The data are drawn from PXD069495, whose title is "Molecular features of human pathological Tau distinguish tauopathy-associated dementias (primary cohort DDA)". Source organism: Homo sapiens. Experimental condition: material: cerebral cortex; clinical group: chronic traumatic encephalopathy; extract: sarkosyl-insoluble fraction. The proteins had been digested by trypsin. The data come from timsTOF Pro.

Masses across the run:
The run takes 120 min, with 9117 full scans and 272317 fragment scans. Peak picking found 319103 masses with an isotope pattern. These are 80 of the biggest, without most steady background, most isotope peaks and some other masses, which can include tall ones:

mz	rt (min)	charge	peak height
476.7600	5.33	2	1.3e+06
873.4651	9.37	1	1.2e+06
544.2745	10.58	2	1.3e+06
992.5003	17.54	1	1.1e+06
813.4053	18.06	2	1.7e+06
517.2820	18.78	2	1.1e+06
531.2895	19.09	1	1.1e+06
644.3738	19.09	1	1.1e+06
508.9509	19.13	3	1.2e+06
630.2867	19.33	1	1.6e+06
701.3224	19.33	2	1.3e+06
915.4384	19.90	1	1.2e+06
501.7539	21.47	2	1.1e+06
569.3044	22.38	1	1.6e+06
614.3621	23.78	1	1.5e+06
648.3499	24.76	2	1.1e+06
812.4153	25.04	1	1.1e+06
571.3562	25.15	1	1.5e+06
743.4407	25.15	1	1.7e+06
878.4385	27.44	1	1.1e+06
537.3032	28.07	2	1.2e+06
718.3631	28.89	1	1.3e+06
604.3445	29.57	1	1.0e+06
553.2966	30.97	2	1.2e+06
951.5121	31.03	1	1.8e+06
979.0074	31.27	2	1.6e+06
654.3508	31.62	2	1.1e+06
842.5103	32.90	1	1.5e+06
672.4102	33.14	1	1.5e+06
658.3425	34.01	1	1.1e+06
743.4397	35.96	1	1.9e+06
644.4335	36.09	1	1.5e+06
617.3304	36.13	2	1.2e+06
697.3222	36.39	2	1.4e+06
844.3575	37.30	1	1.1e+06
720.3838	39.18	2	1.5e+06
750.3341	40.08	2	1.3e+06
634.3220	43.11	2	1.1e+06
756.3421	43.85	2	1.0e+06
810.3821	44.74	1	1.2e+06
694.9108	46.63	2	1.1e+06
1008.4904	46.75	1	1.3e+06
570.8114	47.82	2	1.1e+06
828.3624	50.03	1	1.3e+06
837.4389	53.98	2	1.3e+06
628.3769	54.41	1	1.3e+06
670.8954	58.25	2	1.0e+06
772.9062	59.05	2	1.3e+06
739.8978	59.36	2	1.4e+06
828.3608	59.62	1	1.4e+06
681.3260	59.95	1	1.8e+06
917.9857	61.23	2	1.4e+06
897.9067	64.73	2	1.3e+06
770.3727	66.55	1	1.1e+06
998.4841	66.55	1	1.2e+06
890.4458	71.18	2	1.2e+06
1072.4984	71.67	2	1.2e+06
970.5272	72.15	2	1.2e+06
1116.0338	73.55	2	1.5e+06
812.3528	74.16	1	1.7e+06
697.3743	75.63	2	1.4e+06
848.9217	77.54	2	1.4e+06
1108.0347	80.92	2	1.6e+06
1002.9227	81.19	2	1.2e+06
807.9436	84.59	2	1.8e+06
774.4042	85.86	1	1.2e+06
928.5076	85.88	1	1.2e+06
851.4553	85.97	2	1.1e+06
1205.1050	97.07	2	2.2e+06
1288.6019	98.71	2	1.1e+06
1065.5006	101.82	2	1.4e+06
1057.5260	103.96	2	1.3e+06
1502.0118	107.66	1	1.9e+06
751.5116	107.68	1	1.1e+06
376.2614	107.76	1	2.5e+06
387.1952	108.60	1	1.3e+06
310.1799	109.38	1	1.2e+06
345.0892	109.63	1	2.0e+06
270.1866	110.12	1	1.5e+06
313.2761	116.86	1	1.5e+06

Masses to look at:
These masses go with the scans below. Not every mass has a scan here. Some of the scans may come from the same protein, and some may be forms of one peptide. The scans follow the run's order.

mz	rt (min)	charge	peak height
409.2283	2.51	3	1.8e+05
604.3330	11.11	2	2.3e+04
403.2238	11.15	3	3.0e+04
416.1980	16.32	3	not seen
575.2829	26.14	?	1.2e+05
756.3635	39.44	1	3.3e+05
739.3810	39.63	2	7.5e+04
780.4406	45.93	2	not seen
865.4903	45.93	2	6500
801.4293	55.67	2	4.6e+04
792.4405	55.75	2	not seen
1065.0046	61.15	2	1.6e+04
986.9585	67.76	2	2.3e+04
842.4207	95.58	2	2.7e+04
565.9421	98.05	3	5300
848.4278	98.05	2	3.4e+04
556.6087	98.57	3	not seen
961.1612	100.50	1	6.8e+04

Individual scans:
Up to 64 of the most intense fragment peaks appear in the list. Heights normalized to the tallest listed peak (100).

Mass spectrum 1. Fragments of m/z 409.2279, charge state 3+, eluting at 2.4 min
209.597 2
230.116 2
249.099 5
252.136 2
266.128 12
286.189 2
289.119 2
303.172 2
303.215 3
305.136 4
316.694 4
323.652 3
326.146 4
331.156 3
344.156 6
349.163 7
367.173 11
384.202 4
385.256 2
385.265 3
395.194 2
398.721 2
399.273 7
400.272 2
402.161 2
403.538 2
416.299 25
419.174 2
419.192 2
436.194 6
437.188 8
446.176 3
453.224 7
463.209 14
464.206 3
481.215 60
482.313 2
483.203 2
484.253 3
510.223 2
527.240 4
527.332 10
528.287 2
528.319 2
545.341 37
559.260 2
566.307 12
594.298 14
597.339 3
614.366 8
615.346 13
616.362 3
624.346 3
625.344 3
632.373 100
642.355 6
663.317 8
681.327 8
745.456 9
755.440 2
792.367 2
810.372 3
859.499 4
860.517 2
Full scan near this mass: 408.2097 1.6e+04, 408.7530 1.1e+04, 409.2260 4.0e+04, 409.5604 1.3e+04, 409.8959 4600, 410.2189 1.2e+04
Interpreted peaks: 303.22 y2 +KR; 416.30 y3 +L; 545.34 y4 +E; 632.37 y5 +S; 316.69 y5(2+); 745.46 y6 +I; 859.50 y7 +N; 266.13 b2 +HQ; 367.17 b3 +T; 481.22 b4 +N; 594.30 b5 +I; 681.33 b6 +S; 810.37 b7 +E; 286.19 y2-NH3; 399.27 y3-NH3; 527.33 y4-H2O; 528.32 y4-NH3; 614.37 y5-H2O; 615.35 y5-NH3; 249.10 b2-NH3; 349.16 b3-H2O; 463.21 b4-H2O; 663.32 b6-H2O; 792.37 b7-H2O; 453.22 b8-H2O(2+); 566.31 a5; 230.12 int QT; 326.15 int QTN-H2O; 344.16 int QTN
Call: HQTNISELKR
Assignment confidence: 99%
Protein: Band 4.1-like protein 3 (EPB41L3, Q9Y2J2)

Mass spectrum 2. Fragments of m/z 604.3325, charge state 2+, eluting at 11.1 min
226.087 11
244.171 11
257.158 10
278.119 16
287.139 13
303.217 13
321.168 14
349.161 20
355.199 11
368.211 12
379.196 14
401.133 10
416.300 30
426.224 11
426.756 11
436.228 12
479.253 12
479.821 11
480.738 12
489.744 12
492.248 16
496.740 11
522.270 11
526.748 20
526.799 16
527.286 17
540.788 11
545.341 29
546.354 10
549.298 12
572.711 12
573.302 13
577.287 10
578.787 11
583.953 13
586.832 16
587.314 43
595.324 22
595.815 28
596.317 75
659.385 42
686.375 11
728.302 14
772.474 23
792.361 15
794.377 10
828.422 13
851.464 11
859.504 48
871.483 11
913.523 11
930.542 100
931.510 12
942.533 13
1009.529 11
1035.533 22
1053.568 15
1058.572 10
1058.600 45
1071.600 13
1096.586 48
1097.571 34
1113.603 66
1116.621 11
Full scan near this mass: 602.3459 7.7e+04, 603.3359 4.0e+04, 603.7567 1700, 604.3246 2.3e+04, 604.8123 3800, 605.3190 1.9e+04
Relative to scan 1, this peptide measures about 18.01 Da lighter. Shared peaks include that scan's y2, y3, y4 and y7. Shifted by that mass: scan 1's b3 to 349.16, b7 to 792.36.
Interpreted peaks: 303.22 y2 +KR; 416.30 y3 +L; 545.34 y4 +E; 859.50 y7 +NIS; 942.53 y8 +T(-h2o); 349.16 b3 +HQT(-h2o); 792.36 b7; 1053.57 y9-NH3; 526.80 y9-H2O(2+); 527.29 y9-NH3(2+); 321.17 a3; 595.32 precursor-H2O(2+); 595.82 precursor-NH3(2+)
Call: HQT(-h2o)NISELKR
Assignment confidence: 85%
Protein: Band 4.1-like protein 3 (EPB41L3, Q9Y2J2)

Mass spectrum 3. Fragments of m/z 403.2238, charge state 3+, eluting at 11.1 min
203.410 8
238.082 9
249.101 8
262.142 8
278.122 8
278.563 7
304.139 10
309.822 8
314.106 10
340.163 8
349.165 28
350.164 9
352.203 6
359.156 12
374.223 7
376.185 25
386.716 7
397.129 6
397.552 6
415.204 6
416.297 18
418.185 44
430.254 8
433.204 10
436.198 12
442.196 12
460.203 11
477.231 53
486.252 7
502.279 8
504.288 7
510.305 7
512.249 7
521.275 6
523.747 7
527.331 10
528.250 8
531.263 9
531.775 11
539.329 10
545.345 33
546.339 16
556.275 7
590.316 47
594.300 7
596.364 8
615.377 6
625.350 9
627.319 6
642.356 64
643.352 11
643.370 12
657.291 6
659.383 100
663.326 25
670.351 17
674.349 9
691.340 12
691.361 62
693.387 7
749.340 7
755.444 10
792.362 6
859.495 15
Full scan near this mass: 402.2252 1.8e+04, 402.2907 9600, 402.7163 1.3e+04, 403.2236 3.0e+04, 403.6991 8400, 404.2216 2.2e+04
Same neutral mass and time as scan 2, whose b3, b7, y3, y4 and y7 recur. So it is probably the same peptide, though this scan can't settle it alone.
Interpreted peaks: no ion series assigned
Call: unidentified

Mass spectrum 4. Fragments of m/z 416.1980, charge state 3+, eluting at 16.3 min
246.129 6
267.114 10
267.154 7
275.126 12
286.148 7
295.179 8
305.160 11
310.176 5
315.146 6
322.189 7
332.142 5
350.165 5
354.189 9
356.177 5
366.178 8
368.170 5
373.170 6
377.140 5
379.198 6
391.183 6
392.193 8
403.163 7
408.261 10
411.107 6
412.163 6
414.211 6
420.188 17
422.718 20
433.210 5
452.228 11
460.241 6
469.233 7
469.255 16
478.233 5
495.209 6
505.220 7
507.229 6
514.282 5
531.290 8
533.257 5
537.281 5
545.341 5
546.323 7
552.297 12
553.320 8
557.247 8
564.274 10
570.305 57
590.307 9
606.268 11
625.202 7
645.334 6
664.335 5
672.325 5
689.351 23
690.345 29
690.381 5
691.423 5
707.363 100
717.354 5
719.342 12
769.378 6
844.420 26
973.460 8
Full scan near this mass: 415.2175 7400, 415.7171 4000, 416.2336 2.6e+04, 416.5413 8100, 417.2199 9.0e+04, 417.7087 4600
Interpreted peaks: 322.19 y2 +FR; 469.26 y3 +F; 570.31 y4 +T; 707.36 y5 +H; 354.19 y5(2+); 844.42 y6 +H; 422.72 y6(2+); 973.46 y7 +E; 403.16 b3 +C(pam)VE; 305.16 y2-NH3; 452.23 y3-NH3; 552.30 y4-H2O; 689.35 y5-H2O; 690.35 y5-NH3; 478.23 y7-H2O(2+); 246.13 a2; 275.13 int HH; 366.18 int VEH
Call: C(pam)VEHHTFFR
Assignment confidence: 99%
Protein: Band 4.1-like protein 3 (EPB41L3, Q9Y2J2) (or a close relative)

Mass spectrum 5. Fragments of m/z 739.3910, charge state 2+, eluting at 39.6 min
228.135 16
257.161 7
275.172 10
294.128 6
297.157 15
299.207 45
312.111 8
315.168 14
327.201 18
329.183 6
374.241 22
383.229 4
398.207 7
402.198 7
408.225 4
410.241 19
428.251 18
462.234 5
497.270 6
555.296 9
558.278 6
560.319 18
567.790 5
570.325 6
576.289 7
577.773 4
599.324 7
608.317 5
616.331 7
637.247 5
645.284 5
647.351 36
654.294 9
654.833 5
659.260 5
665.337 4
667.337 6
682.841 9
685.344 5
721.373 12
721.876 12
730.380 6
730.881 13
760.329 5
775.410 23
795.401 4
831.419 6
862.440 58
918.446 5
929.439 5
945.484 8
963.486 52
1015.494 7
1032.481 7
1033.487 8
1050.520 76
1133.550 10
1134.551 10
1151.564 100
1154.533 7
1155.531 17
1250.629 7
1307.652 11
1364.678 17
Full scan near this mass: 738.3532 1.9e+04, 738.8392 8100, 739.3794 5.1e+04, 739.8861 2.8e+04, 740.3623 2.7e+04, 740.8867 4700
Interpreted peaks: 275.17 y2 +QK; 374.24 y3 +V; 560.32 y4 +W; 647.35 y5 +S; 775.41 y6 +Q; 862.44 y7 +S; 963.49 y8 +T; 1050.52 y9 +S; 1151.56 y10 +T; 576.29 y10(2+); 1250.63 y11 +V; 1307.65 y12 +G; 1364.68 y13 +G; 682.84 y13(2+); 228.14 b3 +IGG; 327.20 b4 +V; 428.25 b5 +T; 616.33 b7 +ST; 831.42 b9 +SQ; 918.45 b10 +S; 257.16 y2-H2O; 945.48 y8-H2O; 1033.49 y9-NH3; 1133.55 y10-H2O; 1134.55 y10-NH3; 410.24 b5-H2O; 497.27 b6-H2O; 685.34 b8-H2O; 299.21 a4; 730.38 precursor-H2O(2+); 730.88 precursor-NH3(2+); 315.17 int GGVT
Call: IGGVTSTSQSWVQK
Assignment confidence: 99%
Protein: Band 4.1-like protein 3 (EPB41L3, Q9Y2J2)

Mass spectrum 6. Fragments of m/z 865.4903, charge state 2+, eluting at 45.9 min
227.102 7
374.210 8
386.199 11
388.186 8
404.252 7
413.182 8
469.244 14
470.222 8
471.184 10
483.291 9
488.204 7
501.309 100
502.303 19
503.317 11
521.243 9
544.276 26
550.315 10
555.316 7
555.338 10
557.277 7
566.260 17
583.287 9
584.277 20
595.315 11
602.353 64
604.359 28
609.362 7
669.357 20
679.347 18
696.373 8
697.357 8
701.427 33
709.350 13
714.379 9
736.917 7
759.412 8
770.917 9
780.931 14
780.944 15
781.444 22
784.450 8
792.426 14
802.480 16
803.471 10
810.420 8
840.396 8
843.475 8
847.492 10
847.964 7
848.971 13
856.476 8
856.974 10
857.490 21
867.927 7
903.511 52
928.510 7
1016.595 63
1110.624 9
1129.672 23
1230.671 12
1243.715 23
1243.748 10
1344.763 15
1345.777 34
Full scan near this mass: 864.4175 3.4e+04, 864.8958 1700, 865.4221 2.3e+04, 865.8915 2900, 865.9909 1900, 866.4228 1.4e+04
Interpreted peaks: 404.25 y3 +EKK; 501.31 y4 +P; 602.35 y5 +T; 701.43 y6 +V; 802.48 y7 +T; 903.51 y8 +T; 1016.60 y9 +I; 1129.67 y10 +L; 1243.72 y11 +N; 1344.76 y12 +T; 736.92 y13(2+) +Q; 386.20 b4; 714.38 b7 +TNL; 928.51 b9 +IT; 792.43 b15(2+); 483.29 y4-H2O; 784.45 y7-H2O; 469.24 b5-H2O; 470.22 b5-NH3; 583.29 b6-H2O; 584.28 b6-NH3; 696.37 b7-H2O; 697.36 b7-NH3; 810.42 b8-NH3; 1110.62 b11-H2O; 856.48 precursor-H2O(2+); 856.97 precursor-NH3(2+); 227.10 int PE
Call: GISQTNLITTVTPEKK
Assignment confidence: 99%
Protein: Band 4.1-like protein 3 (EPB41L3, Q9Y2J2)

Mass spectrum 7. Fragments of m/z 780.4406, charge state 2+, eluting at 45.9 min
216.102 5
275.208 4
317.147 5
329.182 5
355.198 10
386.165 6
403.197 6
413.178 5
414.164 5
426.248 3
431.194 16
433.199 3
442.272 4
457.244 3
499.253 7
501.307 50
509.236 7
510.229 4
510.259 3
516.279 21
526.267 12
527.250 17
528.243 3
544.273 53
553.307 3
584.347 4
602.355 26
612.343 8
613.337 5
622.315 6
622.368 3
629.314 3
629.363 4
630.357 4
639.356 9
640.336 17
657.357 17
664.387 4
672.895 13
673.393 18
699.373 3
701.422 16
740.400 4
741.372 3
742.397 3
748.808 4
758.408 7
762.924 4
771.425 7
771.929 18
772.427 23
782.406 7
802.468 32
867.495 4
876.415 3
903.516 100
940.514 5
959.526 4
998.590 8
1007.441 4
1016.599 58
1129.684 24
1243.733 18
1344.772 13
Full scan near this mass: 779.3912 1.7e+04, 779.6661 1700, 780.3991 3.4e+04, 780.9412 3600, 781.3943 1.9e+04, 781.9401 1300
Compared with scan 6, this peptide measures about 170.10 Da lighter. Shared peaks include that scan's y5, y6, y7, y8, y9, y10, y11 and y12. Moved by the same mass: that scan's b7 to 544.27 (b5 here), b9 to 758.41 (b7 here).
Interpreted peaks: 275.21 y2 +KK; 501.31 y4 +PE; 602.36 y5 +T; 701.42 y6 +V; 802.47 y7 +T; 903.52 y8 +T; 1016.60 y9 +I; 1129.68 y10 +L; 1243.73 y11 +N; 622.37 y11(2+); 1344.77 y12 +T; 672.90 y12(2+); 317.15 b3 +SQT; 431.19 b4 +N; 544.27 b5 +L; 657.36 b6 +I; 758.41 b7 +T; 584.35 y5-H2O; 998.59 y9-H2O; 664.39 y12-NH3(2+); 413.18 b4-H2O; 414.16 b4-NH3; 526.27 b5-H2O; 527.25 b5-NH3; 639.36 b6-H2O; 640.34 b6-NH3; 740.40 b7-H2O; 741.37 b7-NH3; 940.51 b9-H2O; 403.20 a4; 516.28 a5; 629.36 a6; 771.43 precursor-H2O(2+); 771.93 precursor-NH3(2+); 329.18 int TNL; 355.20 int PEK; 457.24 int QTNL; 673.39 y12(2+) isotope; 772.43 precursor-NH3(2+) isotope
Call: SQTNLITTVTPEKK
Assignment confidence: 99%
Protein: Band 4.1-like protein 3 (EPB41L3, Q9Y2J2)

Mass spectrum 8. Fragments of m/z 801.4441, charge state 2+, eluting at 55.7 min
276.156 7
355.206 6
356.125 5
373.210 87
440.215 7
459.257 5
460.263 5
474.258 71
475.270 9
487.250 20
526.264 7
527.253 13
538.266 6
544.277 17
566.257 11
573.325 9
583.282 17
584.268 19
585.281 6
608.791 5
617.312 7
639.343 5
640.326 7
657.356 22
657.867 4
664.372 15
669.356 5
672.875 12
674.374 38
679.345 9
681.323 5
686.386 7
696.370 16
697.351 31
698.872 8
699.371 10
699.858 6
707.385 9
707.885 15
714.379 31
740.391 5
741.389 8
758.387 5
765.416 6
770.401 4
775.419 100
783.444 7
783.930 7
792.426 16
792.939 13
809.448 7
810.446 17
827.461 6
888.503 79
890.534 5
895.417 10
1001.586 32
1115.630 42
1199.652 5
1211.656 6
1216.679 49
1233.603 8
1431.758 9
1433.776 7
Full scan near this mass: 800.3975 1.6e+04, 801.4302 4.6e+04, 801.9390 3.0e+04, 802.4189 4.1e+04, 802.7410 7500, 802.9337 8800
Against scan 6, this peptide measures about 128.09 Da lighter. The peaks in common include scan 6's b7. Moved by the same mass: that scan's y3 to 276.16 (y2 here), y4 to 373.21 (y3 here), y5 to 474.26 (y4 here), y6 to 573.33 (y5 here), y7 to 674.37 (y6 here).
Interpreted peaks: 276.16 y2 +EK; 373.21 y3 +P; 474.26 y4 +T; 573.33 y5 +V; 674.37 y6 +T; 775.42 y7 +T; 888.50 y8 +I; 1001.59 y9 +L; 1115.63 y10 +N; 1216.68 y11 +T; 672.88 y12(2+) +Q; 1431.76 y13 +S; 487.25 b5; 714.38 b7 +NL; 827.46 b8 +I; 758.39 y7-NH3; 1199.65 y11-NH3; 707.39 y13-H2O(2+); 583.28 b6-H2O; 584.27 b6-NH3; 696.37 b7-H2O; 697.35 b7-NH3; 809.45 b8-H2O; 810.45 b8-NH3; 1211.66 b12-H2O; 459.26 a5; 686.39 a7; 792.43 precursor-H2O(2+); 707.89 y13-H2O(2+) isotope
Call: GISQTNLITTVTPEK
Assignment confidence: 99%
Protein: Band 4.1-like protein 3 (EPB41L3, Q9Y2J2)

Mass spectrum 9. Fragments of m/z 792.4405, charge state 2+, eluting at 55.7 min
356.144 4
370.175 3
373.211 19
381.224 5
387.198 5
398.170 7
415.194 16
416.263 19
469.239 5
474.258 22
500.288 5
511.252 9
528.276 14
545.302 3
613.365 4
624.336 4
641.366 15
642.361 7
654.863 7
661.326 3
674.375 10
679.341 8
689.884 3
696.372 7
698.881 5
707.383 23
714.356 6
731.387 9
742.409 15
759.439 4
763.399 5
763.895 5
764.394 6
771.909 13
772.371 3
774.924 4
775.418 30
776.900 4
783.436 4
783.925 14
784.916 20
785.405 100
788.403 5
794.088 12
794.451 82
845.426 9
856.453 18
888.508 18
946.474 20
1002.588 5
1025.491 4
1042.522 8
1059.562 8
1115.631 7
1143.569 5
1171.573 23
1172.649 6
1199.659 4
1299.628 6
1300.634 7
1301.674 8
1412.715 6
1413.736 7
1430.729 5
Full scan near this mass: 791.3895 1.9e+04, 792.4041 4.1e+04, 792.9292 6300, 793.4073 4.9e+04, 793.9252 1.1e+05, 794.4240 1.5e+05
Relative to scan 8, this peptide measures about 18.01 Da lighter. The peaks in common include scan 8's y3, y4, y6, y7, y8 and y10. Shifted by that mass: scan 8's b5 to 469.24, b7 to 696.37, y13 to 1413.74.
Interpreted peaks: 373.21 y3 +PEK; 474.26 y4 +T; 674.38 y6 +TV; 775.42 y7 +T; 888.51 y8 +I; 1115.63 y10 +NL; 1413.74 y13 +S(-h2o)QT; 707.38 y13(2+); 469.24 b5; 696.37 b7 +NL; 1199.66 y11-NH3; 698.88 y13-NH3(2+); 679.34 b7-NH3; 783.44 precursor-H2O(2+); 783.93 precursor-NH3(2+)
Call: GIS(-h2o)QTNLITTVTPEK
Assignment confidence: 60%
Runners-up: GISQT(-h2o)NLITTVTPEK - 25%
Localization is not certain.
Protein: Band 4.1-like protein 3 (EPB41L3, Q9Y2J2)

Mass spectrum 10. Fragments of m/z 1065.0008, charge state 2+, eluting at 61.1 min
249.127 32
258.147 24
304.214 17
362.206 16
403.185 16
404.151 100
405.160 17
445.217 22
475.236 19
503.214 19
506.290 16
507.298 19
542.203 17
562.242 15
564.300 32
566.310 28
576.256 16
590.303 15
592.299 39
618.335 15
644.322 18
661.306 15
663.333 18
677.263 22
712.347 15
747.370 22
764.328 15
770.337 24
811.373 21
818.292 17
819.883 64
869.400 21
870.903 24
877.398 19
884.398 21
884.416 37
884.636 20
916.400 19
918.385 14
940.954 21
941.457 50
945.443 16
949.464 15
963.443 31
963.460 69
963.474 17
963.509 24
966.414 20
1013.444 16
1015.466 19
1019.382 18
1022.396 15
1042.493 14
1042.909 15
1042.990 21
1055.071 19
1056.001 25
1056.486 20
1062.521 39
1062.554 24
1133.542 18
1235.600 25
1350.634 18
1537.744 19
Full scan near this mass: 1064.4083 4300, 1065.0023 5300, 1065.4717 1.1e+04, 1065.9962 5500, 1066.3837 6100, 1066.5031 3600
Interpreted peaks: 618.34 y4; 747.37 y5 +E; 963.46 y7 +TN(deam); 1062.52 y8 +V; 1133.54 y9 +A; 819.88 y14(2+); 884.40 y15(2+) +E; 940.95 y16(2+) +L; 249.13 b2 +TF; 362.21 b3 +L; 592.30 b5 +ET; 945.44 y7-H2O; 811.37 y14-NH3(2+); 661.31 b6-H2O; 877.40 b8-H2O; 564.30 a5; 1056.00 precursor-H2O(2+); 1056.49 precursor-NH3(2+); 405.16 int TSTD
Call: TFLETSTDTAVTN(deam)EWEKR
Assignment confidence: 98%
Protein: Band 4.1-like protein 3 (EPB41L3, Q9Y2J2)

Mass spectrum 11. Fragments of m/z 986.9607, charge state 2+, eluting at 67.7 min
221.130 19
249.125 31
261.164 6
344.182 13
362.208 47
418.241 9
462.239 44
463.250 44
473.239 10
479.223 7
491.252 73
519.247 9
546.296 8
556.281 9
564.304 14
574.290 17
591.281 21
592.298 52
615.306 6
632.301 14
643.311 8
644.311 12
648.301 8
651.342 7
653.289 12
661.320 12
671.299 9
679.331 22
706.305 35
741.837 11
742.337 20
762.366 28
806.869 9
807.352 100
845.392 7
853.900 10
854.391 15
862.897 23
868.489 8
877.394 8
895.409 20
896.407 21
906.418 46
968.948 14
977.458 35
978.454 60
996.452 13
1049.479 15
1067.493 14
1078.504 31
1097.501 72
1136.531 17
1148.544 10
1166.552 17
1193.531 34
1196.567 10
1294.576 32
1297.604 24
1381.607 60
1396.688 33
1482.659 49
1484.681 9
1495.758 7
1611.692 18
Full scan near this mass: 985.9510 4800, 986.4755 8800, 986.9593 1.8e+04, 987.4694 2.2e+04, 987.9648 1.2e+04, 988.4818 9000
Relative to scan 10, the neutral mass is about 156.08 Da lighter. Recurring here: that scan's b2, b3 and b5. Moved by the same mass, divided by the ion's charge: that scan's y5 to 591.28 (y4 here), y9 to 977.46 (y8 here), y14(2+) to 741.84 (y13(2+) here), y16(2+) to 862.90 (y15(2+) here).
Interpreted peaks: 462.24 y3 +WEK; 591.28 y4 +E; 706.31 y5 +N(deam); 807.35 y6 +T; 906.42 y7 +V; 977.46 y8 +A; 1078.50 y9 +T; 1193.53 y10 +D; 1294.58 y11 +T; 1381.61 y12 +S; 1482.66 y13 +T; 741.84 y13(2+); 1611.69 y14 +E; 862.90 y15(2+) +L; 249.13 b2 +TF; 362.21 b3 +L; 491.25 b4 +E; 592.30 b5 +T; 679.33 b6 +S; 895.41 b8 +TD; 996.45 b9 +T; 1067.49 b10 +A; 1166.55 b11 +V; 853.90 y15-H2O(2+); 854.39 y15-NH3(2+); 473.24 b4-H2O; 574.29 b5-H2O; 661.32 b6-H2O; 762.37 b7-H2O; 877.39 b8-H2O; 1049.48 b10-H2O; 1148.54 b11-H2O; 221.13 a2; 564.30 a5; 978.45 precursor-NH3(2+); 344.18 int LET; 896.41 b8 isotope
Call: TFLETSTDTAVTN(deam)EWEK
Assignment confidence: 99%
Protein: Band 4.1-like protein 3 (EPB41L3, Q9Y2J2)

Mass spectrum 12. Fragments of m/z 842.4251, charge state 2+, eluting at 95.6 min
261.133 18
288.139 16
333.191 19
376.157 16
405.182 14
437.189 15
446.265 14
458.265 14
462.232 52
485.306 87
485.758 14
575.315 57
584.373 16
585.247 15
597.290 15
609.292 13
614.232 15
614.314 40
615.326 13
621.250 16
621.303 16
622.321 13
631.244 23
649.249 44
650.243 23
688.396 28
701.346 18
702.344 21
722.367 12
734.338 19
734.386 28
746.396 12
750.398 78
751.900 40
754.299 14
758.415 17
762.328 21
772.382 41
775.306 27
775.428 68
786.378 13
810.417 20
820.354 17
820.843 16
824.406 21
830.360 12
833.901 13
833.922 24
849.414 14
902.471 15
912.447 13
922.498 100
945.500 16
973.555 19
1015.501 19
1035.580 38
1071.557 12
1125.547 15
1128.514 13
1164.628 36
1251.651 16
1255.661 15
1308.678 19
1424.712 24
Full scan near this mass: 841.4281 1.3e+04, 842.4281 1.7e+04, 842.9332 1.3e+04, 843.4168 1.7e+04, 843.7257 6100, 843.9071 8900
Interpreted peaks: 333.19 y3 +SAR; 462.23 y4 +E; 575.32 y5 +L; 688.40 y6 +L; 775.43 y7 +S; 922.50 y8 +F; 1035.58 y9 +I; 1164.63 y10 +E; 1251.65 y11 +S; 1308.68 y12 +G; 376.16 b3 +LM(ox)D; 649.25 b6 +GSE; 762.33 b7 +I; 758.42 y7-NH3; 585.25 b6-CH4SO; 631.24 b6-H2O; 621.25 a6; 734.34 a7; 810.42 precursor-CH4SO(2+); 833.90 precursor-NH3(2+)
Call: LM(ox)DGSEIFSLLESAR
Assignment confidence: 99%
Protein: Band 4.1-like protein 3 (EPB41L3, Q9Y2J2)
Likely co-fragmented peptide: ALPFWNEEIVPQIK (2+, m/z 842.46): 485.31 y4; 584.37 y5; 615.33 b5; 1255.66 y10; 1424.71 b12

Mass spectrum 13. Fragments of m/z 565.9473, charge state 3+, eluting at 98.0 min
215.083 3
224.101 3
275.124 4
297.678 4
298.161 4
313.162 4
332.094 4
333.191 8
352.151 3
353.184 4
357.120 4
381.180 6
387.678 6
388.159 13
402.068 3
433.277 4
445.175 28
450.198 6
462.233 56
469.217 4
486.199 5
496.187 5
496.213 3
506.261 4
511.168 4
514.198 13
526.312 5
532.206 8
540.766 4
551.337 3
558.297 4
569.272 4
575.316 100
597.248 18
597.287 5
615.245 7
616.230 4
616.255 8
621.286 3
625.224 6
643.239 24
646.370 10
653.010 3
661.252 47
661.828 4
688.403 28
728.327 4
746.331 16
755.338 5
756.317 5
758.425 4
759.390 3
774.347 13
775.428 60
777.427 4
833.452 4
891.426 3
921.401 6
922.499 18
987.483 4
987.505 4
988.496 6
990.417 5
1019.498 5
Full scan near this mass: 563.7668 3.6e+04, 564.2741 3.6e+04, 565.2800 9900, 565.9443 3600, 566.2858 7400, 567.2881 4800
Compared with scan 12, the neutral mass is about 11.98 Da heavier. The peaks in common include scan 12's y3, y4, y5, y6, y7 and y8.
Interpreted peaks: 333.19 y3 +SAR; 462.23 y4 +E; 575.32 y5 +L; 688.40 y6 +L; 775.43 y7 +S; 922.50 y8 +F; 388.16 b3 +(fo)-LMD; 445.18 b4 +G; 532.21 b5 +S; 661.25 b6 +E; 774.35 b7 +I; 921.40 b8 +F; 558.30 y5-NH3; 514.20 b5-H2O; 643.24 b6-H2O; 756.32 b7-H2O; 990.42 b9-H2O
Call: (fo)-LMDGSEIFSLLESAR
Assignment confidence: 90%
Protein: Band 4.1-like protein 3 (EPB41L3, Q9Y2J2)

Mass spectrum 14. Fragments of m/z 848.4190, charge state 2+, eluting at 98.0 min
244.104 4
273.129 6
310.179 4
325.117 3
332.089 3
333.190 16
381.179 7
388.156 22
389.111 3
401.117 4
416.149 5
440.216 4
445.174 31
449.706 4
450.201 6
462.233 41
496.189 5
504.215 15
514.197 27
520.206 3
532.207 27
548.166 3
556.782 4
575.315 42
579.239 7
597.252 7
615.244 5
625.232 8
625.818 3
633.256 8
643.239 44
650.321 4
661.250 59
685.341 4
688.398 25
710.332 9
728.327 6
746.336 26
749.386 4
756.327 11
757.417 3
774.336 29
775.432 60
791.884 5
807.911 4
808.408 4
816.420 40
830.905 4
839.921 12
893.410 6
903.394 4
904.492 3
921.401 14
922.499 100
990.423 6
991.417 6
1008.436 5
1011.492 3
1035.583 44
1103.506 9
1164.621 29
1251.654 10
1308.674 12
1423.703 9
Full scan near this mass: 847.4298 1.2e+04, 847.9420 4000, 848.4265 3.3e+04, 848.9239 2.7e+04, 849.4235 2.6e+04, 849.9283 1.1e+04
The same neutral mass as scan 13, in a different charge state and at about the same time. Recurring here: scan 13's b7, b8, y3, y4, y5, y6, y7 and y8.
Interpreted peaks: 333.19 y3 +SAR; 462.23 y4 +E; 575.32 y5 +L; 688.40 y6 +L; 775.43 y7 +S; 922.50 y8 +F; 1035.58 y9 +I; 1164.62 y10 +E; 1251.65 y11 +S; 1308.67 y12 +G; 1423.70 y13 +D; 273.13 b2 +(fo)-LM; 388.16 b3 +D; 445.17 b4 +G; 532.21 b5 +S; 661.25 b6 +E; 774.34 b7 +I; 921.40 b8 +F; 1008.44 b9 +S; 757.42 y7-H2O; 904.49 y8-H2O; 514.20 b5-H2O; 643.24 b6-H2O; 756.33 b7-H2O; 903.39 b8-H2O; 990.42 b9-H2O; 1103.51 b10-H2O; 504.22 a5; 633.26 a6; 746.34 a7; 893.41 a8; 991.42 b9-H2O isotope
Call: (fo)-LMDGSEIFSLLESAR
Assignment confidence: 85%
Protein: Band 4.1-like protein 3 (EPB41L3, Q9Y2J2)

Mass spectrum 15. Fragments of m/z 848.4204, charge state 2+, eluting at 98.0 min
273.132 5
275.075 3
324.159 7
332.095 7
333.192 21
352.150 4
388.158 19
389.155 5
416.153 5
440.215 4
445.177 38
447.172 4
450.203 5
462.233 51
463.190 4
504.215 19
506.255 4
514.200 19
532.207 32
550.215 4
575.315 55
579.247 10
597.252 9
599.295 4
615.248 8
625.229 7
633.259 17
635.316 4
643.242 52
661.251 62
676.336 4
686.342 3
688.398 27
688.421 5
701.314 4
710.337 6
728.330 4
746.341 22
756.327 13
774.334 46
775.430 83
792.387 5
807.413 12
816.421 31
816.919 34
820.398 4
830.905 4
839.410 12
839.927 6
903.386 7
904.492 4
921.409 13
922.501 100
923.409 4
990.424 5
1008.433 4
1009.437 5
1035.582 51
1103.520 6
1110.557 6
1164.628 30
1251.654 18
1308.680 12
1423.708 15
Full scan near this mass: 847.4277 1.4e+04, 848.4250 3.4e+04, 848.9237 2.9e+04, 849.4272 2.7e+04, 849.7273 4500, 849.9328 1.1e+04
The same precursor as scan 14 and at about the same time. Shared peaks include that scan's y6, y7, y8, y9, y10, y11, y12 and y13.
Interpreted peaks: 333.19 y3 +SAR; 462.23 y4 +E; 575.32 y5 +L; 688.40 y6 +L; 775.43 y7 +S; 922.50 y8 +F; 1035.58 y9 +I; 1164.63 y10 +E; 1251.65 y11 +S; 1308.68 y12 +G; 1423.71 y13 +D; 273.13 b2 +(fo)-LM; 388.16 b3 +D; 445.18 b4 +G; 532.21 b5 +S; 661.25 b6 +E; 774.33 b7 +I; 921.41 b8 +F; 1008.43 b9 +S; 904.49 y8-H2O; 514.20 b5-H2O; 643.24 b6-H2O; 756.33 b7-H2O; 903.39 b8-H2O; 990.42 b9-H2O; 1103.52 b10-H2O; 504.22 a5; 633.26 a6; 746.34 a7; 839.41 precursor-H2O(2+)
Call: (fo)-LMDGSEIFSLLESAR
Assignment confidence: 85%
Protein: Band 4.1-like protein 3 (EPB41L3, Q9Y2J2)

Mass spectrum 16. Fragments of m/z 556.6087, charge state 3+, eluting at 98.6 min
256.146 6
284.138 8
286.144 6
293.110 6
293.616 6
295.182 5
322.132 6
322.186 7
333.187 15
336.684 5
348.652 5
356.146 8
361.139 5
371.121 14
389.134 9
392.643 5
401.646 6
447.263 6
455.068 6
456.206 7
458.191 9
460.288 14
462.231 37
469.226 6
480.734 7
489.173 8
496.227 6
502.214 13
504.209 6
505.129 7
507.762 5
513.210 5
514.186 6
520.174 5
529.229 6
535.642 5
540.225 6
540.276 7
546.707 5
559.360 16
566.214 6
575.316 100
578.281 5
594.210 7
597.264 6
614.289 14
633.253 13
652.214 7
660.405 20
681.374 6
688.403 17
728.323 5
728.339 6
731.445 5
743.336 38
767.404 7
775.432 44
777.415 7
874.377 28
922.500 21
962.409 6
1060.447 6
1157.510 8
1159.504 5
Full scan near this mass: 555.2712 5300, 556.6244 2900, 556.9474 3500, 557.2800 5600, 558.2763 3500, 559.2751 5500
Against scan 12, the neutral mass is about 16.03 Da lighter. Shared peaks include that scan's y3, y4, y5, y6, y7 and y8.
Interpreted peaks: 333.19 y3 +SAR; 462.23 y4 +E; 575.32 y5 +L; 688.40 y6 +L; 775.43 y7 +S; 922.50 y8 +F; 504.21 b5; 633.25 b6 +E; 728.32 b7-H2O
Call: LMDGSEIFSLLESAR
Assignment confidence: 90%
Protein: Band 4.1-like protein 3 (EPB41L3, Q9Y2J2)

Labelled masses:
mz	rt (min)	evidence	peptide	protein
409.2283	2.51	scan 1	HQTNISELKR	EPB41L3
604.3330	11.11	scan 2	HQT(-h2o)NISELKR	EPB41L3
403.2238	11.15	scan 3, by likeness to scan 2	HQT(-h2o)NISELKR	EPB41L3
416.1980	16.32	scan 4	C(pam)VEHHTFFR	EPB41L3 (or a close relative)
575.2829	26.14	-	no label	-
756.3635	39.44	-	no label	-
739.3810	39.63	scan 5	IGGVTSTSQSWVQK	EPB41L3
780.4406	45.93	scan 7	SQTNLITTVTPEKK	EPB41L3
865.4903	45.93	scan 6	GISQTNLITTVTPEKK	EPB41L3
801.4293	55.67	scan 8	GISQTNLITTVTPEK	EPB41L3
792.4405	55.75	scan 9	GIS(-h2o)QTNLITTVTPEK (site uncertain)	EPB41L3
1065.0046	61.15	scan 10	TFLETSTDTAVTN(deam)EWEKR	EPB41L3
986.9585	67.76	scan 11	TFLETSTDTAVTN(deam)EWEK	EPB41L3
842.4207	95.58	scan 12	LM(ox)DGSEIFSLLESAR	EPB41L3
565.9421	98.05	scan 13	(fo)-LMDGSEIFSLLESAR	EPB41L3
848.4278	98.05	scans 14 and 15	(fo)-LMDGSEIFSLLESAR	EPB41L3
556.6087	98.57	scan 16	LMDGSEIFSLLESAR	EPB41L3
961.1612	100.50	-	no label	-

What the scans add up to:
- Scans 1, 2, 4, 5, 6, 7, 8, 9, 10, 11, 12, 13, 14, 15 and 16: 9 peptides of Band 4.1-like protein 3 (EPB41L3, Q9Y2J2). These scans cover residues 380-388, 458-473, 731-758, 792-806 and 812-825 of its 1087 residues. 1 of the peptides could also come from a close relative.